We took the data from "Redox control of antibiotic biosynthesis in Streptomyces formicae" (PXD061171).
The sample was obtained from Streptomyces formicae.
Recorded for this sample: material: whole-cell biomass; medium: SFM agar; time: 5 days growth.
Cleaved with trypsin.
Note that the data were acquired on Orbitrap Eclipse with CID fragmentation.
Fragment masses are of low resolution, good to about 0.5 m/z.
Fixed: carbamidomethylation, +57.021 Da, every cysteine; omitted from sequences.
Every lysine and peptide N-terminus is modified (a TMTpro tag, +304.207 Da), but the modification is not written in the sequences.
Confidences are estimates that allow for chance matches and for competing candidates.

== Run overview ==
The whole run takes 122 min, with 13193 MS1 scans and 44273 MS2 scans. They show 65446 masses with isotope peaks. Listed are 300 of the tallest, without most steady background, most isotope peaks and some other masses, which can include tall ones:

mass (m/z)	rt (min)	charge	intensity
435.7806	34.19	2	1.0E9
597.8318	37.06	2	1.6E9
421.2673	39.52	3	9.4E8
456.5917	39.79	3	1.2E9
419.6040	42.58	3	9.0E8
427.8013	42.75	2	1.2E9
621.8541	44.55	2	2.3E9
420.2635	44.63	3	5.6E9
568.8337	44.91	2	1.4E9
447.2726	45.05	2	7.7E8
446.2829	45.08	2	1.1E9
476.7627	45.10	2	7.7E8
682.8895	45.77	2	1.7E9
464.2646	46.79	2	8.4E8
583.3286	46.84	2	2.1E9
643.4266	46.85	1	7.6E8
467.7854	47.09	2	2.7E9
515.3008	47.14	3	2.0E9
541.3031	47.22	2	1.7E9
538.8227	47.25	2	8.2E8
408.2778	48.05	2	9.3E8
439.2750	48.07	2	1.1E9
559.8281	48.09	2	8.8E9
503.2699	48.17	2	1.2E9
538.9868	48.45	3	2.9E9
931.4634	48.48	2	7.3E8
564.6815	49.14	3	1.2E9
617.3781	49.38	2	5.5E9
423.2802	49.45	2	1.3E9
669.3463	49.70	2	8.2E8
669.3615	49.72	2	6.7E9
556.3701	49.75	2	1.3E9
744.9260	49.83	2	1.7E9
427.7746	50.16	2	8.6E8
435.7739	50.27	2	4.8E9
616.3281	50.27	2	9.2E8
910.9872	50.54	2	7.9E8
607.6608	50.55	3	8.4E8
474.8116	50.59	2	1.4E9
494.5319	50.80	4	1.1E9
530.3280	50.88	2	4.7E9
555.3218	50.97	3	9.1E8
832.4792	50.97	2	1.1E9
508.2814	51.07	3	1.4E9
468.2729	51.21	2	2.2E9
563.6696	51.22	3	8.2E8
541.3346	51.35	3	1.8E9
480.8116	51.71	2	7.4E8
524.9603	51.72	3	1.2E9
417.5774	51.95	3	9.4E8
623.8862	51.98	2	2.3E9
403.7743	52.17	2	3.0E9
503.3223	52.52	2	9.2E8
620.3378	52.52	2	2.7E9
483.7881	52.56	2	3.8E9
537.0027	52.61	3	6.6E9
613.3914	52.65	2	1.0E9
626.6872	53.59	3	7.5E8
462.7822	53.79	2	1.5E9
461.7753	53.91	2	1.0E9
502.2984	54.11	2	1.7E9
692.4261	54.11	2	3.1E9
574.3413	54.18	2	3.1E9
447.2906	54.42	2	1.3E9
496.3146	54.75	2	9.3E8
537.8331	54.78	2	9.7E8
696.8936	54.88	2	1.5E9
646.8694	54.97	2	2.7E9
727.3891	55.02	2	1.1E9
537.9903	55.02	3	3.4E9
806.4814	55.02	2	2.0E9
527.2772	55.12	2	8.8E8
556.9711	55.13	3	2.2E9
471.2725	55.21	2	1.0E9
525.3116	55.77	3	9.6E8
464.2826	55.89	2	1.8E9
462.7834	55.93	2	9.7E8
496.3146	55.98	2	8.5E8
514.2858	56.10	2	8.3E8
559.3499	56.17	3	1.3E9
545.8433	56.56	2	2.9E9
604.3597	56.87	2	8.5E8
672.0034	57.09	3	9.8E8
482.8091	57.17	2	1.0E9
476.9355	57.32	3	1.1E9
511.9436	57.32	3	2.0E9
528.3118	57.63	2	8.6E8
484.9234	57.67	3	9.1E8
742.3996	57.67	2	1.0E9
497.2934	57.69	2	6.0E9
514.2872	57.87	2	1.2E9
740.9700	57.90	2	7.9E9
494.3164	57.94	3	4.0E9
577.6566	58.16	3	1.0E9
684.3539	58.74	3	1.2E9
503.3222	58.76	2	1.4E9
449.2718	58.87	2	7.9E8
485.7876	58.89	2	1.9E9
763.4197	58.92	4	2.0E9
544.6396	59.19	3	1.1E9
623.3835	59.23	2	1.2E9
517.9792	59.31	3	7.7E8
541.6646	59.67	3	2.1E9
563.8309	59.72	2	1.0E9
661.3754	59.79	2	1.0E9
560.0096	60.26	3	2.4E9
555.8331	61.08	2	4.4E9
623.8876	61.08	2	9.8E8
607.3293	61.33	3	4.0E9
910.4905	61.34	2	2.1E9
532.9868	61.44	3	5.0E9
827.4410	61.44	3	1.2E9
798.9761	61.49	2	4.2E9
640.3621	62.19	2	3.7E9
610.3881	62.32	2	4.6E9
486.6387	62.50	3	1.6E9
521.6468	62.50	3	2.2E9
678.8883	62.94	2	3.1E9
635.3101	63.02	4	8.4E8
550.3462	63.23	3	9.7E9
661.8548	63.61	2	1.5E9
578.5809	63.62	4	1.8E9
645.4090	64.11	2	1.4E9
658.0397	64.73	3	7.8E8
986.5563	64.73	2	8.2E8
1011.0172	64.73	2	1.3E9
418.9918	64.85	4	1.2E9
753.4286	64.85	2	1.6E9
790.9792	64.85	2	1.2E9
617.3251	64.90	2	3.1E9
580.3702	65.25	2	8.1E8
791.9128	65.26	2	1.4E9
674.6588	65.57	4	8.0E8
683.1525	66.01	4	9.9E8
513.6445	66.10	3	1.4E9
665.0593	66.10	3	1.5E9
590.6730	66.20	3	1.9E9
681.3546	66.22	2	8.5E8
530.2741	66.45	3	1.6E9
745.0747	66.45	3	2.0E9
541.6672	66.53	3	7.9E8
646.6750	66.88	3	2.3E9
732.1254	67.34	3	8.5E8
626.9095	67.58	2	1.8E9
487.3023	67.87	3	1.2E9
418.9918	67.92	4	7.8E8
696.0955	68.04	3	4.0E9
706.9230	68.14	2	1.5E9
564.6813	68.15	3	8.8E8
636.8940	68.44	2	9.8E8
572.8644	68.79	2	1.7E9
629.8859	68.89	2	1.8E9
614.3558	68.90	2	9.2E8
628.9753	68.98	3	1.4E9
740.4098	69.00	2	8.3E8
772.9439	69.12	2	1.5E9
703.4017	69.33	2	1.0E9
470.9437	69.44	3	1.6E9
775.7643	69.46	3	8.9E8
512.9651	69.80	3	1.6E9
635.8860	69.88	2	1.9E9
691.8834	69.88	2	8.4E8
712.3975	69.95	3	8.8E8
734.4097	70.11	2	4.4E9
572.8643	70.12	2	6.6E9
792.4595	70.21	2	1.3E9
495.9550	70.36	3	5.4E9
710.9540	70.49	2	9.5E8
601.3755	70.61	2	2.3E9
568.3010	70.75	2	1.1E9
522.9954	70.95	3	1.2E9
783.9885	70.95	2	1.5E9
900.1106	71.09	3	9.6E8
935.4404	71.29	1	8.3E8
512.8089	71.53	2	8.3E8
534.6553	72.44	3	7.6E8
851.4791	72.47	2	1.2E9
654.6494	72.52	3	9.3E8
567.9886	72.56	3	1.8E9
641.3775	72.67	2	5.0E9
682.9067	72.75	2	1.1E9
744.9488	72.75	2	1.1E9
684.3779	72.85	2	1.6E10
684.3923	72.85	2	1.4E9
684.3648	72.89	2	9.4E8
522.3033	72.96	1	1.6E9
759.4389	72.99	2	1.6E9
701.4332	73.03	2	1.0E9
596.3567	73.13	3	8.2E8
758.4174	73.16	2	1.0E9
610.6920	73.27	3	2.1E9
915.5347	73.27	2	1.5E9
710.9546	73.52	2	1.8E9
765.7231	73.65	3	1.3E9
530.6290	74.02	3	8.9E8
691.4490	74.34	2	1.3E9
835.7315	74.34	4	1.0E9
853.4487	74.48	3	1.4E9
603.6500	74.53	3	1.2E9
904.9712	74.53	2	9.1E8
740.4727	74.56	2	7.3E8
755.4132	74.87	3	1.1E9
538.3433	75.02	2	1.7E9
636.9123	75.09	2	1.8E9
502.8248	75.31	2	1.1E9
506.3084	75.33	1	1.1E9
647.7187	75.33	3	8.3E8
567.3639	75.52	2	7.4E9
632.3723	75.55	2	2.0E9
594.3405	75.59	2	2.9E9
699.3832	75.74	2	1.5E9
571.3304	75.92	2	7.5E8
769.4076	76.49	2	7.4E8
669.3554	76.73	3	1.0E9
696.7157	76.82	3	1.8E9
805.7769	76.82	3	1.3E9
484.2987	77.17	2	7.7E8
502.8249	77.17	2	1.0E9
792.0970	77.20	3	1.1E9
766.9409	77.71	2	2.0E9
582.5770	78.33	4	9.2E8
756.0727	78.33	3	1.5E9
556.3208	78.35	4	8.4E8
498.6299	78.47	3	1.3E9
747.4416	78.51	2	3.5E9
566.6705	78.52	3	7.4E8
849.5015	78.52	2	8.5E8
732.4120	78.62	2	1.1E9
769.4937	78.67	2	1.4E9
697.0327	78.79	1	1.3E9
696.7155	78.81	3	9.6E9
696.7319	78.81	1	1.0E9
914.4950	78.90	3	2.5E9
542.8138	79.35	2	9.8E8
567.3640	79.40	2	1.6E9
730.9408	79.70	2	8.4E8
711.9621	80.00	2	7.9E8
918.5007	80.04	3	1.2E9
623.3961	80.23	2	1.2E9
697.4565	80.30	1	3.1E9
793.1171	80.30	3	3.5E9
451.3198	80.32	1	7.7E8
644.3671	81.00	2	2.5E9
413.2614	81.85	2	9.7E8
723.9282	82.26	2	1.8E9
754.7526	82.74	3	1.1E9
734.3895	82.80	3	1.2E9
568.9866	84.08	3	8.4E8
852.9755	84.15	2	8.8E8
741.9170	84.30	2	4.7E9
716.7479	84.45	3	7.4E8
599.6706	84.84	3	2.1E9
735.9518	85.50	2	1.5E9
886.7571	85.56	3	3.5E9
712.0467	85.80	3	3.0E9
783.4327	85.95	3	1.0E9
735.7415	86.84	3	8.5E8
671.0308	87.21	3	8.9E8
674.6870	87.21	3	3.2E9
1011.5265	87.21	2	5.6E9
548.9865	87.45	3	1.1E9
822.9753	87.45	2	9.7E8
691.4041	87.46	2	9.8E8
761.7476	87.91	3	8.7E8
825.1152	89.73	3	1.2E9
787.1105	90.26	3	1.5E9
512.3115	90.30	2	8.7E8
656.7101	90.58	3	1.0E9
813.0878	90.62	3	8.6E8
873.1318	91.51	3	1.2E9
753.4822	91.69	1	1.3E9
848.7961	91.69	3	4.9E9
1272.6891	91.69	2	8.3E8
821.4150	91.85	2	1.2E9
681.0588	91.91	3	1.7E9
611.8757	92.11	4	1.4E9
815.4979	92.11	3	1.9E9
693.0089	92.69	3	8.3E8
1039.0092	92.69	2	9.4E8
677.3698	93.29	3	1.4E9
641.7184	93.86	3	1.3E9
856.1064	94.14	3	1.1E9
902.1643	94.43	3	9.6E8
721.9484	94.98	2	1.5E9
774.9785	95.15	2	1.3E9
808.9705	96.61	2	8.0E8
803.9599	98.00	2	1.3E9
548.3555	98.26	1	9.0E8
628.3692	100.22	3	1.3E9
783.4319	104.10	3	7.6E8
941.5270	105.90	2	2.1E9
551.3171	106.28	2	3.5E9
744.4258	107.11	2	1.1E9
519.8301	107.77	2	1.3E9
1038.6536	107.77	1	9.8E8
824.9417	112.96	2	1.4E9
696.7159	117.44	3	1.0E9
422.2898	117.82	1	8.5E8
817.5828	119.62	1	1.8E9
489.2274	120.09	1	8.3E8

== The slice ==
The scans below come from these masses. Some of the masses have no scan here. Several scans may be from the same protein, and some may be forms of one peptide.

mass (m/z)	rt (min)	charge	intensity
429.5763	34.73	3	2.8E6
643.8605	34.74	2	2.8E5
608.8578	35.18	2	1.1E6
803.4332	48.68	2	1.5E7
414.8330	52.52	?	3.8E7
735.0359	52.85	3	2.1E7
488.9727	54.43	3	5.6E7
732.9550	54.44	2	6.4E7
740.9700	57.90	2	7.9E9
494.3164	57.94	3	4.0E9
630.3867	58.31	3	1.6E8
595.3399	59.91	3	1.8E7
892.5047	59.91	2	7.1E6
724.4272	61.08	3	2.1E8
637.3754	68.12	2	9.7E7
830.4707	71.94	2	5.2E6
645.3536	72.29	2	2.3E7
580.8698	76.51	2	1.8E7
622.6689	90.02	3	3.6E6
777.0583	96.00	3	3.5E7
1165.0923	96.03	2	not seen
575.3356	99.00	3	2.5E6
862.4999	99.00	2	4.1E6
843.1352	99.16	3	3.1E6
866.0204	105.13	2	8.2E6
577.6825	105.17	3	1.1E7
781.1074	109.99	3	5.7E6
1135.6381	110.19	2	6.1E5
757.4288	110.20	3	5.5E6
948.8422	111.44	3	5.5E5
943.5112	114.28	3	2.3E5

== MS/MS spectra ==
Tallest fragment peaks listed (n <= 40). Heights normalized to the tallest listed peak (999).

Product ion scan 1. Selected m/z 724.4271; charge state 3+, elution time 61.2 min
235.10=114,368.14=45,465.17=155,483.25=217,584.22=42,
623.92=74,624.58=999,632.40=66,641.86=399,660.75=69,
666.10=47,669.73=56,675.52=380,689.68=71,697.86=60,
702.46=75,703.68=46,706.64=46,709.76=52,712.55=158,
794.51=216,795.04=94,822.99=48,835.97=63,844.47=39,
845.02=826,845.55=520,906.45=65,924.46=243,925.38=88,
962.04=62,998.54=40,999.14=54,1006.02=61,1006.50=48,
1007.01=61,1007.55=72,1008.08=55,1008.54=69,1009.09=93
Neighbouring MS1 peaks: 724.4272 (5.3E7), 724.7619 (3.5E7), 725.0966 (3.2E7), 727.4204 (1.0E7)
Best match: GQVIIKPGSVTPHTE
Probability correct: 90%
Not ruled out: n/a
Labelled peaks: 368.14 y3-H2O; 465.17 y4-H2O; 483.25 y4; 584.22 y5; 624.58 b6++; 641.86 b13+++; 675.52 b14+++; 702.46 b4; 794.51 b10++; 845.02 b11++; 906.45 y9-H2O; 924.46 y9; 925.38 y9 M+1; 962.04 b13++

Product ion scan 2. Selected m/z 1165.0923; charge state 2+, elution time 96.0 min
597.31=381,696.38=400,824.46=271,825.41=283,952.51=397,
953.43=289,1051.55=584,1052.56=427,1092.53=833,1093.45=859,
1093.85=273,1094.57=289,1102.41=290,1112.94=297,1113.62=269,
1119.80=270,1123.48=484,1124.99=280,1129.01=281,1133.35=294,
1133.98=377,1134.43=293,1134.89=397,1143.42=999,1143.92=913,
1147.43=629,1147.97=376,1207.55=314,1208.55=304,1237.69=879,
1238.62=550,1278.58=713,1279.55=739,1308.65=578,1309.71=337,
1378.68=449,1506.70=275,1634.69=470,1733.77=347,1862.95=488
Best match: YEVQQVADCAAQLLCTR
Probability correct: 80%
Not ruled out: something unlisted [20%]
Labelled peaks: 597.31 b2; 696.38 b3; 824.46 b4; 952.51 b5; 953.43 b5 M+1; 1051.55 b6; 1052.56 b6 M+1; 1092.53 y9; 1207.55 y10; 1237.69 b8; 1238.62 b8 M+1; 1278.58 y11

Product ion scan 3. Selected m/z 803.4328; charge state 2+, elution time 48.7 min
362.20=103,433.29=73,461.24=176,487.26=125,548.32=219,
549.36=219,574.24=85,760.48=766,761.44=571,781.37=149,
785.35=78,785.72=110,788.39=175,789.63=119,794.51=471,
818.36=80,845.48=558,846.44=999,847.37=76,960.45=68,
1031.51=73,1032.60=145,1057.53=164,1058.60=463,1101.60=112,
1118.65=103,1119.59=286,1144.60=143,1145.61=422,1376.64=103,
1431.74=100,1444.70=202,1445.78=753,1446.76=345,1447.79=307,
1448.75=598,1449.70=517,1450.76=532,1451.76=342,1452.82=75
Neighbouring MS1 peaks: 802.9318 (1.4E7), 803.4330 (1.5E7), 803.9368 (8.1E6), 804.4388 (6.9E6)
Best match: none found

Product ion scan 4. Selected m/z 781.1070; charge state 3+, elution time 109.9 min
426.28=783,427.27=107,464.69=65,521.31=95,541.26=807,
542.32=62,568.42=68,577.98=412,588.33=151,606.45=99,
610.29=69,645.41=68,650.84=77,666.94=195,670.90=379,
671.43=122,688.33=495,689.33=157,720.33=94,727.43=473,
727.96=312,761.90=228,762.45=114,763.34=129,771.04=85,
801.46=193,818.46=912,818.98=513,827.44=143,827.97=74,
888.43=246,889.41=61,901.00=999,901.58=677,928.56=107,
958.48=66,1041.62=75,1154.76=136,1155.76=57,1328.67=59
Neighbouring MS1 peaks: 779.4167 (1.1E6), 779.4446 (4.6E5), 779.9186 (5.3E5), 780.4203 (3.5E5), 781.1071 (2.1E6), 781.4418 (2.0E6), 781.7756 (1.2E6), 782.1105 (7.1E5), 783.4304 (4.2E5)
Best match: AVLGPGELIGELSLFDPGPR
Probability correct: 99%
Not ruled out: n/a
Labelled peaks: 426.28 y4; 427.27 y4 M+1; 464.69 b7++; 521.31 b8++; 541.26 y5; 542.32 y5 M+1; 577.98 b9++; 588.33 b3; 606.45 b10++; 645.41 b4; 650.84 y12++; 670.90 b11++; 688.33 y6; 689.33 y6 M+1; 727.43 b12++; 761.90 b13-H2O++; 771.04 b13++; 801.46 y7; 818.46 b14-H2O++; 827.44 b14++; 888.43 y8; 889.41 y8 M+1; 901.00 b15++; 928.56 b7; 958.48 b16++; 1041.62 b8; 1154.76 b9; 1155.76 b9 M+1

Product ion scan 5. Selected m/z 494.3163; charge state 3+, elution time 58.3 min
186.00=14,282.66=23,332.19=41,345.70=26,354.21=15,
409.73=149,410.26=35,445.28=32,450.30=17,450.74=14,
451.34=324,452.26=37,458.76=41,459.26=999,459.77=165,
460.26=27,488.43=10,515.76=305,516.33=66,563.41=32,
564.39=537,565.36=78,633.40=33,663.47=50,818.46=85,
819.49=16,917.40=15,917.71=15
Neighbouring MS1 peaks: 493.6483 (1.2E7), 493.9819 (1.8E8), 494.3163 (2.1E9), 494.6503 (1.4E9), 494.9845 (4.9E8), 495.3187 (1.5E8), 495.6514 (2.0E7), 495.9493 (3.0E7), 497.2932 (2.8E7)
Best match: TVGAGQVIK
Probability correct: 99%
Not ruled out: n/a
Labelled peaks: 282.66 y2++; 332.19 y3++; 345.70 b5++; 409.73 b6++; 451.34 y1; 452.26 y1 M+1; 459.26 b7++; 515.76 b8++; 564.39 y2; 565.36 y2 M+1; 633.40 b4; 663.47 y3; 818.46 b6; 819.49 b6 M+1

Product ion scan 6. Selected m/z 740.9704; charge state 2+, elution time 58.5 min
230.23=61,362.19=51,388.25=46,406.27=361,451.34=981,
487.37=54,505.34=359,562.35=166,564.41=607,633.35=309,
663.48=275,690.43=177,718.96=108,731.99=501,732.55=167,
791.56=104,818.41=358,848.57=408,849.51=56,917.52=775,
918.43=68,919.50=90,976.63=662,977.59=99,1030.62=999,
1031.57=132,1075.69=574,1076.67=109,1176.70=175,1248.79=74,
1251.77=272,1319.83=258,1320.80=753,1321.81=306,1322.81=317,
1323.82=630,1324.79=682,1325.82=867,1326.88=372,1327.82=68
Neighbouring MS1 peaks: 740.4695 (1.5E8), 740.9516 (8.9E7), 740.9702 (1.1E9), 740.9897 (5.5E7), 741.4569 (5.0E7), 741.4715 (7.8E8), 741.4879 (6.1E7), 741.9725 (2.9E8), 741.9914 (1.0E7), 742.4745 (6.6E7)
Same neutral mass as scan 5, in a different charge state and at about the same time. Recurring here: that scan's b4, b6, y1, y2 and y3.
Best match: TVGAGQVIK
Probability correct: 99%
Not ruled out: n/a
Labelled peaks: 406.27 b1; 451.34 y1; 487.37 b2-H2O; 505.34 b2; 562.35 b3; 564.41 y2; 633.35 b4; 663.48 y3; 690.43 b5; 731.99 p-H2O++; 791.56 y4; 818.41 b6; 848.57 y5; 849.51 y5 M+1; 917.52 b7; 918.43 b7 M+1; 919.50 y6; 976.63 y7; 977.59 y7 M+1; 1030.62 b8; 1031.57 b8 M+1; 1075.69 y8; 1076.67 y8 M+1

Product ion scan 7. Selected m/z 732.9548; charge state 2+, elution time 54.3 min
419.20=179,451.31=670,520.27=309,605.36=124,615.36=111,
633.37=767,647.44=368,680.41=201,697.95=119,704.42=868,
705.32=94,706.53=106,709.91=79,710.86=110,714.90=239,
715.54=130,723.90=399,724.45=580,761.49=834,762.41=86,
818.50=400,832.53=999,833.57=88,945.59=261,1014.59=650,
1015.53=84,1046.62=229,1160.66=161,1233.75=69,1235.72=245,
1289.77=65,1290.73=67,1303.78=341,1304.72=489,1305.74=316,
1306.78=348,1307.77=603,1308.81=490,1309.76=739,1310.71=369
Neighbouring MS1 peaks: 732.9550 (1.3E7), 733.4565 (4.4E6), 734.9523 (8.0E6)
Best match: ISAAGGPGVK
Probability correct: 90%
Not ruled out: n/a
Labelled peaks: 451.31 y1; 647.44 b4; 704.42 y4 or b5; 723.90 p-H2O++; 761.49 y5; 762.41 y5 M+1; 818.50 y6; 1014.59 b9; 1015.53 b9 M+1

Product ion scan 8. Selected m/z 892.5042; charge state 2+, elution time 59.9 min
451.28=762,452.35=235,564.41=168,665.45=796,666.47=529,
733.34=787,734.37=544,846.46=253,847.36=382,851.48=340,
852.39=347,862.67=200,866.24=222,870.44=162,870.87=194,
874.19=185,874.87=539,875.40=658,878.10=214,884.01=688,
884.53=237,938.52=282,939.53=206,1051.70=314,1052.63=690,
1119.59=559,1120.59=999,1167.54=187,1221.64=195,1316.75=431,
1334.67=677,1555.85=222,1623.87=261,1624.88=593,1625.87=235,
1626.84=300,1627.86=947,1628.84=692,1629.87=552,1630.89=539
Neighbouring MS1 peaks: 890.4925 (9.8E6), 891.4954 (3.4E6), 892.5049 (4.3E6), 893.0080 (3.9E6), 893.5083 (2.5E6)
Best match: NAQDLSADTIK
Probability correct: 99%
Not ruled out: n/a
Labelled peaks: 451.28 y1; 452.35 y1 M+1; 564.41 y2; 665.45 y3; 733.34 b4; 846.46 b5; 851.48 y5; 938.52 y6; 939.53 y6 M+1; 1051.70 y7; 1119.59 b8

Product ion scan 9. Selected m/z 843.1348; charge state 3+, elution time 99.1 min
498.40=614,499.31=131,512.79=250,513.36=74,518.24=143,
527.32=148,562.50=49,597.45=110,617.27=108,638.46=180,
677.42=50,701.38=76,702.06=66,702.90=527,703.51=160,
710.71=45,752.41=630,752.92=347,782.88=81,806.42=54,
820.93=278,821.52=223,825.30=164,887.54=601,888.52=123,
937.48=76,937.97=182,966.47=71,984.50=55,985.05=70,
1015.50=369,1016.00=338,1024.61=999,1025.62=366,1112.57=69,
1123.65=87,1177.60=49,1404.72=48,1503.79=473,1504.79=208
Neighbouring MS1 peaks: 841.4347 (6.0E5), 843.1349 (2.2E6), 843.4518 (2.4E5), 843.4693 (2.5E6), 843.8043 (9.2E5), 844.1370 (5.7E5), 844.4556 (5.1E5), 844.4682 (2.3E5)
Best match: AVDSPLPQYEVPGCLVPLLR
Probability correct: 90%
Not ruled out: n/a
Labelled peaks: 498.40 y4; 499.31 y4 M+1; 512.79 y9++; 597.45 y5; 638.46 b9++; 677.42 b4; 702.90 b10++; 752.41 b11++; 820.93 y14++; 887.54 b6; 888.52 b6 M+1; 984.50 b7; 1015.50 b16++; 1024.61 y9; 1025.62 y9 M+1; 1112.57 b8; 1123.65 y10; 1404.72 b10; 1503.79 b11; 1504.79 b11 M+1

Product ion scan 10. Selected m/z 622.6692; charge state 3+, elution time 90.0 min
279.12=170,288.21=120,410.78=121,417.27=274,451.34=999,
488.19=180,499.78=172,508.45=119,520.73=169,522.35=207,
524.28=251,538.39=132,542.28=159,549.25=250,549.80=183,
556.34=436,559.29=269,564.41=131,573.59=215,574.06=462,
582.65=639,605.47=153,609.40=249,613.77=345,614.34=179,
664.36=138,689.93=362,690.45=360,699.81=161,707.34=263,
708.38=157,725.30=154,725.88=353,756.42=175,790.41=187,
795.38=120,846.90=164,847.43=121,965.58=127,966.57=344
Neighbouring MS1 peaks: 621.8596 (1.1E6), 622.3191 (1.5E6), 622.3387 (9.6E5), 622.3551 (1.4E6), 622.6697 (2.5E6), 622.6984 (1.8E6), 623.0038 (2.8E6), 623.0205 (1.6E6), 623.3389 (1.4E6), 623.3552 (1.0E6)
Best match: LFAALDDEQAAELR
Probability correct: 90%
Not ruled out: n/a
Labelled peaks: 288.21 y2; 417.27 y3; 488.19 y4; 542.28 y5-NH3; 559.29 y5; 689.93 b10++; 707.34 b4; 708.38 b4 M+1; 725.88 b11++; 846.90 b13++

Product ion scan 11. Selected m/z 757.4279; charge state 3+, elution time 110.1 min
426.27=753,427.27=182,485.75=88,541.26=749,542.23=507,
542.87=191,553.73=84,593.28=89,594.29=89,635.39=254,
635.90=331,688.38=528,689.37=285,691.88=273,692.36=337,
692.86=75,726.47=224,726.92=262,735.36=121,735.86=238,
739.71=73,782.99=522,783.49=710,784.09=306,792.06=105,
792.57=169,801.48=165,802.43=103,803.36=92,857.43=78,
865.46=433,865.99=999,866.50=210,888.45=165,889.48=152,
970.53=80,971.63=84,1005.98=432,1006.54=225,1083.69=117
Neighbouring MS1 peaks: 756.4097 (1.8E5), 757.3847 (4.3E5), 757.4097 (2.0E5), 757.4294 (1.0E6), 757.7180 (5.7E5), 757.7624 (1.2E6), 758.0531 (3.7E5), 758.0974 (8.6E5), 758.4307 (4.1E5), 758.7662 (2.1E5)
Against scan 4, the neutral mass is about 71.04 Da lighter. The peaks in common include scan 4's y4, y5, y6, y7 and y8. Shifted by that mass, divided by the ion's charge: that scan's b7 to 857.43 (b6 here), b8 to 970.53 (b7 here), b9 to 1083.69 (b8 here), b11++ to 635.39 (b10++ here), b12++ to 692.36 (b11++ here).
Best match: VLGPGELIGELSLFDPGPR
Probability correct: 90%
Not ruled out: n/a
Labelled peaks: 426.27 y4; 427.27 y4 M+1; 541.26 y5; 635.39 b10++; 688.38 y6; 689.37 y6 M+1; 692.36 b11++; 726.47 b12-H2O++; 735.36 b12++; 782.99 b13-H2O++; 801.48 y7; 802.43 y7 M+1; 857.43 b6; 865.99 b14++; 888.45 y8; 970.53 b7; 971.63 b16++; 1083.69 b8

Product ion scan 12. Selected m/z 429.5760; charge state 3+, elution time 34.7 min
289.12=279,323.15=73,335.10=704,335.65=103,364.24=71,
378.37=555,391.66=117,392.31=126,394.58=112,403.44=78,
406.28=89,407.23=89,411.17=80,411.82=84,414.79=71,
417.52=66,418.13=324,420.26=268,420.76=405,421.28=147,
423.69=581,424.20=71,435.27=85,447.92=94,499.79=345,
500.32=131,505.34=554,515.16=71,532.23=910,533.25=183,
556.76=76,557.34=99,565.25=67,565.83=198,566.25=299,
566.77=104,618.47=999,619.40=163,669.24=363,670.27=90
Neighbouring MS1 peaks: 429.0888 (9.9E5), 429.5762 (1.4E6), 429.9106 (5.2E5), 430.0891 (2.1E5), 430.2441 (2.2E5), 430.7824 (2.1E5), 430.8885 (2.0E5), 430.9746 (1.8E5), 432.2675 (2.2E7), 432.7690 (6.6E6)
Best match: TVLHNENR
Probability correct: 99%
Not ruled out: n/a
Labelled peaks: 289.12 y2; 335.10 y5++; 378.37 b4++; 391.66 y6++; 406.28 b1; 418.13 y3; 423.69 p-H2O+++; 435.27 b5++; 499.79 b6++; 505.34 b2; 515.16 y4-NH3; 532.23 y4; 533.25 y4 M+1; 556.76 b7++; 618.47 b3; 619.40 b3 M+1; 669.24 y5; 670.27 y5 M+1

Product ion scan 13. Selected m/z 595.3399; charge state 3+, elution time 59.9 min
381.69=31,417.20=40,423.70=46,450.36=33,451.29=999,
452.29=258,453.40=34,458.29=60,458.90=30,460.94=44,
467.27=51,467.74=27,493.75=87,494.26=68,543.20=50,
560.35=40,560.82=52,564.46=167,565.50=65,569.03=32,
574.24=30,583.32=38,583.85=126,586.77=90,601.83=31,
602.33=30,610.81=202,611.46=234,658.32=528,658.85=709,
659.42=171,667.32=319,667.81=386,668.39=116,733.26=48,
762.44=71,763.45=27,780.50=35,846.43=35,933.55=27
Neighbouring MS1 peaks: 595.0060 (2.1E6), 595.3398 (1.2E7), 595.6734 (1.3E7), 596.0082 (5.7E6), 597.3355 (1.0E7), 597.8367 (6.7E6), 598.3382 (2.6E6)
Same neutral mass as scan 8, in a different charge state and at about the same time. Shared peaks include scan 8's b4, b5, y1 and y2.
Best match: NAQDLSADTIK
Probability correct: 99%
Not ruled out: n/a
Labelled peaks: 423.70 b5++; 451.29 y1; 452.29 y1 M+1; 467.27 b6++; 493.75 b7-H2O++; 560.35 b8++; 564.46 y2; 565.50 y2 M+1; 583.85 y8++; 610.81 b9++; 658.32 b10-H2O++; 667.81 b10++; 733.26 b4; 762.44 y4-H2O; 780.50 y4; 846.43 b5; 933.55 b6

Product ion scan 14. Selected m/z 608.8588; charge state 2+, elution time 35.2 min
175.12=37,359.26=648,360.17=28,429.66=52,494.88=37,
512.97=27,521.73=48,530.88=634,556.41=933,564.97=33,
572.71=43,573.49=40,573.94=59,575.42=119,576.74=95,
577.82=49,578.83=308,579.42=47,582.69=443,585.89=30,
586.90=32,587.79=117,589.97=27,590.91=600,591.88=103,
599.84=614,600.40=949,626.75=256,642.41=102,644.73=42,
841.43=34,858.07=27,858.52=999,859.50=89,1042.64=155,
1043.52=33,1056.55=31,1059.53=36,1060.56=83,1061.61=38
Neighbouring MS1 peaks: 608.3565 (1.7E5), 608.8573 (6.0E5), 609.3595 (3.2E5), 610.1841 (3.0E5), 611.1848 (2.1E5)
Best match: GGRPADLAR
Probability correct: 85%
Not ruled out: something unlisted [15%]
Labelled peaks: 175.12 y1; 359.26 y3; 360.17 y3 M+1; 575.42 b3; 599.84 p-H2O++; 642.41 y6; 841.43 b6-NH3; 858.52 b6; 859.50 b6 M+1; 1042.64 b8; 1043.52 b8 M+1

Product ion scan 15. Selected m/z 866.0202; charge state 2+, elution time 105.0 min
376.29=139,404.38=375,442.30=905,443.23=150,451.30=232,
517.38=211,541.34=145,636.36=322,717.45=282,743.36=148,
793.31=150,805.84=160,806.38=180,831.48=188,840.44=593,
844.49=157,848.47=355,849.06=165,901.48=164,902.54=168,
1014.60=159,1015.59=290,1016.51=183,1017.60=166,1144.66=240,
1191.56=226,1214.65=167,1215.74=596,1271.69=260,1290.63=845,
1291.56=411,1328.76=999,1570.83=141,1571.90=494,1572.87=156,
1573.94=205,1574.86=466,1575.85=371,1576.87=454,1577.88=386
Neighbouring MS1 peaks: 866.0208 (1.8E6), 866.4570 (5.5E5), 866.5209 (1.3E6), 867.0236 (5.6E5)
Best match: VIAELGELTLAAAR
Probability correct: 90%
Not ruled out: n/a
Labelled peaks: 376.29 a1; 404.38 b1; 451.30 y9++; 517.38 b2; 717.45 b4; 844.49 y8; 901.48 y9; 1014.60 y10; 1214.65 y12

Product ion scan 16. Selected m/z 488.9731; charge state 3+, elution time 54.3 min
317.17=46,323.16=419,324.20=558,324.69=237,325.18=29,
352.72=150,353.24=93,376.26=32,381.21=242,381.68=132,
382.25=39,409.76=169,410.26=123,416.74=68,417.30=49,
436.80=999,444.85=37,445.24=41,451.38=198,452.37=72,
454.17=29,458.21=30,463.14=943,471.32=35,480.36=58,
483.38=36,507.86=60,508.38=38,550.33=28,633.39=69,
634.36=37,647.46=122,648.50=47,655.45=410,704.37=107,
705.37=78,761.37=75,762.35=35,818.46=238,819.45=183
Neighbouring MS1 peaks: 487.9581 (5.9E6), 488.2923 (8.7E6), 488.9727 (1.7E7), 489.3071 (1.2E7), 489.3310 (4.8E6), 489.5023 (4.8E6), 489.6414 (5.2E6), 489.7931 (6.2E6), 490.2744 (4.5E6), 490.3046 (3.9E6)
The same neutral mass as scan 7, at another charge and at about the same time. Shared peaks include scan 7's b4, y1 and y6.
Best match: ISAAGGPGVK
Probability correct: 99%
Not ruled out: n/a
Labelled peaks: 324.20 b4++; 352.72 b5++ or y4++; 381.21 y5++ or b6++; 409.76 y6++; 445.24 y7++; 451.38 y1; 452.37 y1 M+1; 458.21 b8++; 507.86 b9++; 550.33 y2; 647.46 b4; 648.50 b4 M+1; 704.37 y4 or b5; 818.46 y6

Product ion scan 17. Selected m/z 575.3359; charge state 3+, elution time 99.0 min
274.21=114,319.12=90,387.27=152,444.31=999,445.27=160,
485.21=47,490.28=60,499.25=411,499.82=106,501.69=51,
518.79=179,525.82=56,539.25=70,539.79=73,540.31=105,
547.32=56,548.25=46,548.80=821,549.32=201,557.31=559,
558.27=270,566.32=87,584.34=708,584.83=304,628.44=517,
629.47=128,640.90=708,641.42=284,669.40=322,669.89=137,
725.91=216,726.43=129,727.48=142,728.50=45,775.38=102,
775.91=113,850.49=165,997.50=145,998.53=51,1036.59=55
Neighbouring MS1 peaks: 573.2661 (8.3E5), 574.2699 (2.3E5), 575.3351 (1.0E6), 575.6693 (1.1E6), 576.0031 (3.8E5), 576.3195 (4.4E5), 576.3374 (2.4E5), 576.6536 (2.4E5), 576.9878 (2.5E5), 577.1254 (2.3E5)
Best match: TTLDDFVALGLVR
Probability correct: 99%
Not ruled out: n/a
Labelled peaks: 274.21 y2; 387.27 y3; 444.31 y4; 445.27 y4 M+1; 499.25 b6++; 539.79 b7-H2O++; 548.80 b7++; 557.31 y5; 558.27 y5 M+1; 584.34 b8++; 628.44 y6; 629.47 y6 M+1; 640.90 b9++; 669.40 b10++; 725.91 b11++; 727.48 y7; 728.50 y7 M+1; 775.91 b12++; 850.49 b5; 997.50 b6; 998.53 b6 M+1

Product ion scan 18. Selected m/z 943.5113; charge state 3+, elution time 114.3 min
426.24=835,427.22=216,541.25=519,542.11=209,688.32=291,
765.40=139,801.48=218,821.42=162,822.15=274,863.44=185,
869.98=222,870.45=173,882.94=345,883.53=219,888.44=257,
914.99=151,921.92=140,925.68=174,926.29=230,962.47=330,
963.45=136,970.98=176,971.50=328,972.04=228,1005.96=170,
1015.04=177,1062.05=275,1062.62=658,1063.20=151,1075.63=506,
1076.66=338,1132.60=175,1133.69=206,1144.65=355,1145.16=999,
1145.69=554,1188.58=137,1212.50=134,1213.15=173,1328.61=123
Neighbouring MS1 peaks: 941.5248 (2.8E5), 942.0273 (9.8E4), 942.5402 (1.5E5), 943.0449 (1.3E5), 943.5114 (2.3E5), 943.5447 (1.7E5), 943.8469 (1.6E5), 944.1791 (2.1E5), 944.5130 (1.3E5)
Against scan 4, the neutral mass is about 487.21 Da heavier. Recurring here: that scan's y4, y5, y6, y7 and y8. Shifted by that mass, divided by the ion's charge: scan 4's b4 to 1132.60 (b8 here), b8++ to 765.40 (b12++ here), b9++ to 821.42 (b13++ here), b11++ to 914.99 (b15++ here), b12++ to 971.50 (b16++ here).
Best match: ENMLAVLGPGELIGELSLFDPGPR
Probability correct: 90%
Not ruled out: n/a
Labelled peaks: 426.24 y4; 427.22 y4 M+1; 541.25 y5; 542.11 y5 M+1; 688.32 y6; 765.40 b12++; 801.48 y7; 821.42 b13++; 863.44 b5; 870.45 y8-H2O; 888.44 y8; 914.99 b15++; 962.47 b6; 963.45 b6 M+1; 971.50 b16++; 1015.04 b17++; 1062.05 b18-H2O++; 1075.63 b7 or y21++; 1132.60 b8; 1144.65 b19++

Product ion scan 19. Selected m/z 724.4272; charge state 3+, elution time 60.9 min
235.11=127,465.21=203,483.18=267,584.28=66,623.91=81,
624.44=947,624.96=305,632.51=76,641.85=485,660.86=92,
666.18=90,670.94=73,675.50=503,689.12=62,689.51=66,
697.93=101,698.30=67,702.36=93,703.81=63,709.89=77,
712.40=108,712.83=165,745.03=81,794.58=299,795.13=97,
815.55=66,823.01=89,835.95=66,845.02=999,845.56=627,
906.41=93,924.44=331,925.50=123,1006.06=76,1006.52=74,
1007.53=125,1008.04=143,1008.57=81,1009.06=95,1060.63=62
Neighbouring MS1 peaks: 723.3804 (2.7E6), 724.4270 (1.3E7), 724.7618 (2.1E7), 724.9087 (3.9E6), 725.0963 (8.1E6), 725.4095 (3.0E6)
Same precursor as scan 1 and at about the same time. The peaks in common include scan 1's b6++, b10++, b11++, b13+++, b14+++, y4, y5 and y9.
Best match: GQVIIKPGSVTPHTE
Probability correct: 90%
Not ruled out: n/a
Labelled peaks: 465.21 y4-H2O; 483.18 y4; 584.28 y5; 624.44 b6++; 641.85 b13+++; 675.50 b14+++; 702.36 b4; 745.03 b9++; 794.58 b10++; 815.55 b5; 835.95 b11-H2O++; 845.02 b11++; 906.41 y9-H2O; 924.44 y9; 925.50 y9 M+1

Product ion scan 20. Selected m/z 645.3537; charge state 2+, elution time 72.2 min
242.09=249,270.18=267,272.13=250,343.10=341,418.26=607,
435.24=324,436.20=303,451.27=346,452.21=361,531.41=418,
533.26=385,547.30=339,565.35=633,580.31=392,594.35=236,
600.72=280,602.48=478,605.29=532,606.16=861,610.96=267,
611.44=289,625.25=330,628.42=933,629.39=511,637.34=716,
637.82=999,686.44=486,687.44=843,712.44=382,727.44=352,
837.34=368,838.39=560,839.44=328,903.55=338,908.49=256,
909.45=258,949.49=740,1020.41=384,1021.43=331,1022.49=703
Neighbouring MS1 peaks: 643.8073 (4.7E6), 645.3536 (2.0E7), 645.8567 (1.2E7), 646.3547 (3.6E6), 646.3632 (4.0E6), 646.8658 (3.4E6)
Best match: none found

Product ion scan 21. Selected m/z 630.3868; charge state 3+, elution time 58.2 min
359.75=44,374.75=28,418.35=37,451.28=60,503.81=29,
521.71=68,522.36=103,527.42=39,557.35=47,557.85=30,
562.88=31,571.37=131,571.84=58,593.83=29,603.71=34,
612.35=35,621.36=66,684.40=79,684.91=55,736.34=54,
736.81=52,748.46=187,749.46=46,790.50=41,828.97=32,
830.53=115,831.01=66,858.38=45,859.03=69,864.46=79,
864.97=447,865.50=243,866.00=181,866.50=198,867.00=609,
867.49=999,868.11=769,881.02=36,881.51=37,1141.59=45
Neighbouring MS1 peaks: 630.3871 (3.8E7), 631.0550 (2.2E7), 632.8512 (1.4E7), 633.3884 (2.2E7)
Best match: LSGRPVQVPEAK
Probability correct: 90%
Not ruled out: n/a
Labelled peaks: 359.75 b4++; 374.75 y4++; 418.35 b1; 451.28 y1; 522.36 y2; 571.37 b8++; 736.34 y11++; 748.46 y4; 749.46 y4 M+1; 830.53 y5-NH3; 1141.59 b8

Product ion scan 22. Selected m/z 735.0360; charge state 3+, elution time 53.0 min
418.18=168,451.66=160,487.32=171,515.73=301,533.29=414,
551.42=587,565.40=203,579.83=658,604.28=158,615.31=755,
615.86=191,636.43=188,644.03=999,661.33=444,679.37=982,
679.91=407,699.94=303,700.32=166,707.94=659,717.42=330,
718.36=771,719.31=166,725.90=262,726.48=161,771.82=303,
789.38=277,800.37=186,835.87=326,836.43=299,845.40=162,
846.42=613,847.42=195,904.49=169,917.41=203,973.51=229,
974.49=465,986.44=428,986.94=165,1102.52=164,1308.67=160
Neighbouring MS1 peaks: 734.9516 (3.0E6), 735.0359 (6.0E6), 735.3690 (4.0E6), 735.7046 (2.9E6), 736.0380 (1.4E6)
Best match: GGGVAAGAGAGAGAGAGAGGADWGR
Probability correct: 99%
Not ruled out: n/a
Labelled peaks: 418.18 y3; 487.32 b10++; 533.29 y4; 551.42 b12++; 579.83 b13++; 604.28 y5; 615.31 b14++; 644.03 b15++; 661.33 y6; 679.37 b16++; 700.32 y7-H2O; 707.94 b17++; 717.42 b6; 718.36 y7; 719.31 y7 M+1; 771.82 b19++; 789.38 y8; 800.37 b20++; 835.87 b21++; 845.40 b8; 846.42 y9; 847.42 y9 M+1; 917.41 y10; 973.51 b10; 974.49 y11; 986.44 b23++; 1102.52 y13

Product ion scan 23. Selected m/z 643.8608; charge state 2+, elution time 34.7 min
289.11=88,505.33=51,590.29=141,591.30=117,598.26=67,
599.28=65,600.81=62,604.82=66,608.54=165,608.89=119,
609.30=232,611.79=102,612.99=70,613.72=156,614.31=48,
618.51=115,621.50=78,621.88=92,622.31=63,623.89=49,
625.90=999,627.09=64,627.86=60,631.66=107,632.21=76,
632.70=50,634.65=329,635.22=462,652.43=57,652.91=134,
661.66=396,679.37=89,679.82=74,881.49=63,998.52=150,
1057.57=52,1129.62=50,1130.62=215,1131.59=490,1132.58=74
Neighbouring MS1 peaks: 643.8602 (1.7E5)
The same neutral mass as scan 12, at another charge and at about the same time. Recurring here: that scan's b2, b3 and y2.
Best match: TVLHNENR
Probability correct: 95%
Not ruled out: n/a
Labelled peaks: 289.11 y2; 505.33 b2; 590.29 a3; 618.51 b3; 635.22 p-H2O++; 881.49 y7; 998.52 b6

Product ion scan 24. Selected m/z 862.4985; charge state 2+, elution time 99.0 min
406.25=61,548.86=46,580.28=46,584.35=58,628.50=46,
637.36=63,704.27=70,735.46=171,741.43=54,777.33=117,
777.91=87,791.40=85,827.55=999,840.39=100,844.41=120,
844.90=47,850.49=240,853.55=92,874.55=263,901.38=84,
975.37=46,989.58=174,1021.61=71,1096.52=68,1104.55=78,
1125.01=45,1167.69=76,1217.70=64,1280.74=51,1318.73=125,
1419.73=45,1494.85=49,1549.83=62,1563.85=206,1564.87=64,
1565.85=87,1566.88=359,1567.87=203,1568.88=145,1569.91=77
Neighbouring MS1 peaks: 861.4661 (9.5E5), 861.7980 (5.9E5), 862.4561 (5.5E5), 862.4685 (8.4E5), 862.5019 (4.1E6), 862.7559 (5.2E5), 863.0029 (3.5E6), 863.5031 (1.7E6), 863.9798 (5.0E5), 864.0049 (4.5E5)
Best match: TTLDDFVALGLVR
Probability correct: 99%
Not ruled out: n/a
Labelled peaks: 406.25 b1; 628.50 y6; 735.46 b4; 850.49 b5; 853.55 p-H2O++; 874.55 y8; 989.58 y9; 1096.52 b7; 1104.55 y10; 1167.69 b8; 1217.70 y11; 1280.74 b9; 1318.73 y12; 1549.83 b12

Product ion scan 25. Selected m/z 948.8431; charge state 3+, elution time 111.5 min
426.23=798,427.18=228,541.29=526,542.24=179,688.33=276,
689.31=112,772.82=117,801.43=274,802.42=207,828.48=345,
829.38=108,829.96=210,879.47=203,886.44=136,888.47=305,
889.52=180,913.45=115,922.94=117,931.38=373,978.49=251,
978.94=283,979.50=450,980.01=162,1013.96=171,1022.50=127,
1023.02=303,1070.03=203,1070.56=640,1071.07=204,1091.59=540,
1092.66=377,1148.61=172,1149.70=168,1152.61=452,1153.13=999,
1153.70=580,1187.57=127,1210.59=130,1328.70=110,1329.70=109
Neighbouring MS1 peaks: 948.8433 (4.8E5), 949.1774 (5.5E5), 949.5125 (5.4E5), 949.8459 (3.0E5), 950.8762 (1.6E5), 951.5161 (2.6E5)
Compared with scan 18, the neutral mass is about 16.00 Da heavier. Shared peaks include scan 18's y4, y5, y6, y7 and y8. Moved by the same mass, divided by the ion's charge: that scan's b5 to 879.47, b6 to 978.49, b8 to 1148.61, b15++ to 922.94, b16++ to 979.50.
Best match: ENM[Oxidation]LAVLGPGELIGELSLFDPGPR
Probability correct: 90%
Not ruled out: n/a
Labelled peaks: 426.23 y4; 427.18 y4 M+1; 541.29 y5; 542.24 y5 M+1; 688.33 y6; 689.31 y6 M+1; 772.82 b12++; 801.43 y7; 829.96 b13++; 879.47 b5; 888.47 y8; 889.52 y8 M+1; 913.45 b15-H2O++; 922.94 b15++; 978.49 b6; 979.50 b16++; 1023.02 b17++; 1070.03 b18-H2O++; 1091.59 b7; 1092.66 b7 M+1; 1148.61 b8; 1152.61 b19++; 1187.57 y11; 1210.59 b20++

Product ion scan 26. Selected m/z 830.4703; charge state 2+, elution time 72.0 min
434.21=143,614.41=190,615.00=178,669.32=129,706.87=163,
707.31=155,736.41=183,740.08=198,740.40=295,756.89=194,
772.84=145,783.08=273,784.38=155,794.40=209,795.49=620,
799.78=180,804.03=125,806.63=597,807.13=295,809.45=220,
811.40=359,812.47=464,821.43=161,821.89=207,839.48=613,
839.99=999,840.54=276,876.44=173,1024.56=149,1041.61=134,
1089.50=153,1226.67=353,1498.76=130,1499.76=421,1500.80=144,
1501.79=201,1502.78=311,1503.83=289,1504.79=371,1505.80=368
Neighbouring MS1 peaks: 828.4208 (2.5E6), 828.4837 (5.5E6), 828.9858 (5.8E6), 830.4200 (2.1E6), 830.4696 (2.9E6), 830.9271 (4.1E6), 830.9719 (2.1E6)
Best match: EGQAGENVGLLLR
Probability correct: 55%
Not ruled out: something unlisted [45%]
Labelled peaks: 434.21 b1; 784.38 y7; 821.43 p-H2O++; 876.44 b6; 1024.56 y10-NH3; 1041.61 y10; 1089.50 b8; 1226.67 y12

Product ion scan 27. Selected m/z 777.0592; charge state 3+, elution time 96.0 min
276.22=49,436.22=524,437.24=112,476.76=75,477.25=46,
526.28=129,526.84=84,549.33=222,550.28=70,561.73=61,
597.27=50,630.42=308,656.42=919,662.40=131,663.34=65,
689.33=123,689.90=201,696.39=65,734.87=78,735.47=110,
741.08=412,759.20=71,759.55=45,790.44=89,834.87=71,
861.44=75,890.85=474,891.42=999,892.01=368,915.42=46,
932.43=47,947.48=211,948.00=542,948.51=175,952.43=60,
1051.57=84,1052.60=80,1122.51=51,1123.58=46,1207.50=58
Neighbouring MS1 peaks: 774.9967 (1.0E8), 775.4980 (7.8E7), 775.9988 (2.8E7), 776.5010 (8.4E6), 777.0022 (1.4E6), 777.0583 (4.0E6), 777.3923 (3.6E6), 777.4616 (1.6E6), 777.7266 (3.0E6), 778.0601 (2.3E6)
Best match: YEVQQVADCAAQLLCTR
Probability correct: 99%
Not ruled out: n/a
Labelled peaks: 276.22 y2; 436.22 y3; 437.24 y3 M+1; 476.76 b5++; 526.28 b6++; 549.33 y4; 550.28 y4 M+1; 597.27 b2; 662.40 y5; 663.34 y5 M+1; 689.33 y12++; 696.39 b3; 734.87 b10++; 790.44 y6; 861.44 y7; 891.42 b13++; 915.42 y8-NH3; 932.43 y8; 947.48 b14++; 952.43 b5; 1051.57 b6; 1122.51 b7; 1123.58 b7 M+1; 1207.50 y10

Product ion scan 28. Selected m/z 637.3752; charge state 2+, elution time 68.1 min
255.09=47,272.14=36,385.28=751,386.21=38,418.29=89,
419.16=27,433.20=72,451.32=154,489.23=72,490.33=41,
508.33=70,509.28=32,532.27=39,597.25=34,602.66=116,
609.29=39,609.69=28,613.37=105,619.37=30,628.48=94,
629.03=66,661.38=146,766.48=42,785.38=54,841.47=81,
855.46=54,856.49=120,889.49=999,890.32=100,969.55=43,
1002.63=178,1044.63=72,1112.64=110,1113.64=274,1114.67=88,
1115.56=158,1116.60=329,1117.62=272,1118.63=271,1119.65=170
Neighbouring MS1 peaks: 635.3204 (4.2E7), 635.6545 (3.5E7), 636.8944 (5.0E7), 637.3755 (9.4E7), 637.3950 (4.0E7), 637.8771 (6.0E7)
Best match: QVELDLPR
Probability correct: 99%
Not ruled out: n/a
Labelled peaks: 255.09 y2-NH3; 272.14 y2; 385.28 y3; 386.21 y3 M+1; 433.20 b1; 532.27 b2; 613.37 y5; 628.48 p-H2O++; 661.38 b3; 841.47 y7; 889.49 b5; 890.32 b5 M+1; 1002.63 b6

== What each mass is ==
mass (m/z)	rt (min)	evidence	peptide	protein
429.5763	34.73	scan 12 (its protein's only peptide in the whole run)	TVLHNENR	Cell division protein FtsI [Peptidoglycan synthetase] (A0A291Q5V0) (rests on one peptide)
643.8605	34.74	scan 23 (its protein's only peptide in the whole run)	TVLHNENR	Cell division protein FtsI [Peptidoglycan synthetase] (A0A291Q5V0) (rests on one peptide)
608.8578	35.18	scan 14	GGRPADLAR	DNA polymerase III subunit delta (A0A291Q824)
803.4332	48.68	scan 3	not assigned	-
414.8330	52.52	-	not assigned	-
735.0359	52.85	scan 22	GGGVAAGAGAGAGAGAGAGGADWGR	Ferredoxin reductase (A0A291Q3V5)
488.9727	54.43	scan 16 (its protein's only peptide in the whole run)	ISAAGGPGVK	Chemotaxis protein (A0ABY3WT69) (rests on one peptide)
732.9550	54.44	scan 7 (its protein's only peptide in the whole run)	ISAAGGPGVK	Chemotaxis protein (A0ABY3WT69) (rests on one peptide)
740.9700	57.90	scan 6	TVGAGQVIK	tuf
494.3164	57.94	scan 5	TVGAGQVIK	tuf
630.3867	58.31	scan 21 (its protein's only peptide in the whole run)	LSGRPVQVPEAK	xylB (rests on one peptide)
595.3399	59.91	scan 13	NAQDLSADTIK	DNA polymerase III subunit delta (A0A291Q824)
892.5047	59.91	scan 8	NAQDLSADTIK	DNA polymerase III subunit delta (A0A291Q824)
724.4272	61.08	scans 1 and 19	GQVIIKPGSVTPHTE	tuf
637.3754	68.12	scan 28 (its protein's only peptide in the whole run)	QVELDLPR	Sensor-like histidine kinase SenX3 (A0ABY3WXA8) (rests on one peptide)
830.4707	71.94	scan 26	EGQAGENVGLLLR (uncertain)	tuf, if the peptide is right
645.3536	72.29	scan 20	not assigned	-
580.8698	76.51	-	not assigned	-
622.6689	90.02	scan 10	LFAALDDEQAAELR	Crp/Fnr family transcriptional regulator (A0ABY3WD41)
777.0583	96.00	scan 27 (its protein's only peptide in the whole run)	YEVQQVADCAAQLLCTR	Transcriptional regulator XdhR, TetR family (A0A291Q1X3) (rests on one peptide)
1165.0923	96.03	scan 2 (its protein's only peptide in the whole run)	YEVQQVADCAAQLLCTR (uncertain)	Transcriptional regulator XdhR, TetR family (A0A291Q1X3), if the peptide is right (rests on one peptide)
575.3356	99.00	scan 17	TTLDDFVALGLVR	Putative regulatory protein (A0A291Q521)
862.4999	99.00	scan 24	TTLDDFVALGLVR	Putative regulatory protein (A0A291Q521)
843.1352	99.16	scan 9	AVDSPLPQYEVPGCLVPLLR	Putative regulatory protein (A0A291Q521)
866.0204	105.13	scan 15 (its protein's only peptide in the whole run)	VIAELGELTLAAAR	alpha-mannosidase (A0A291QIR7) (rests on one peptide)
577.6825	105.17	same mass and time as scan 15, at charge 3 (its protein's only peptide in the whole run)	VIAELGELTLAAAR	alpha-mannosidase (A0A291QIR7) (rests on one peptide)
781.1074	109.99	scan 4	AVLGPGELIGELSLFDPGPR	Crp/Fnr family transcriptional regulator (A0ABY3WD41)
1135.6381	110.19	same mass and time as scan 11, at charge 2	VLGPGELIGELSLFDPGPR	Crp/Fnr family transcriptional regulator (A0ABY3WD41)
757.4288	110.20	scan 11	VLGPGELIGELSLFDPGPR	Crp/Fnr family transcriptional regulator (A0ABY3WD41)
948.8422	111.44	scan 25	ENM[Oxidation]LAVLGPGELIGELSLFDPGPR	Crp/Fnr family transcriptional regulator (A0ABY3WD41)
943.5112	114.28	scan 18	ENMLAVLGPGELIGELSLFDPGPR	Crp/Fnr family transcriptional regulator (A0ABY3WD41)

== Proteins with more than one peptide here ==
- Scans 1, 5, 6 and 19: 2 peptides of Elongation factor Tu (tuf, A0A291QDM5). These scans cover residues 293-307 and 386-394 of its 397 residues. Scan 26 may belong here too.
- Scans 4, 10, 11, 18 and 25: 4 peptides of Crp/Fnr family transcriptional regulator (J4032_02180, A0ABY3WD41). These scans cover residues 10-23 and 66-89 of its 224 residues.
- Scans 8, 13 and 14: 2 peptides of DNA polymerase III subunit delta (KY5_2680c, A0A291Q824). These scans cover residues 77-87 and 255-263 of its 327 residues.
- Scans 9, 17 and 24: 2 peptides of Putative regulatory protein (KY5_1674c, A0A291Q521). These scans cover residues 312-344 of its 697 residues.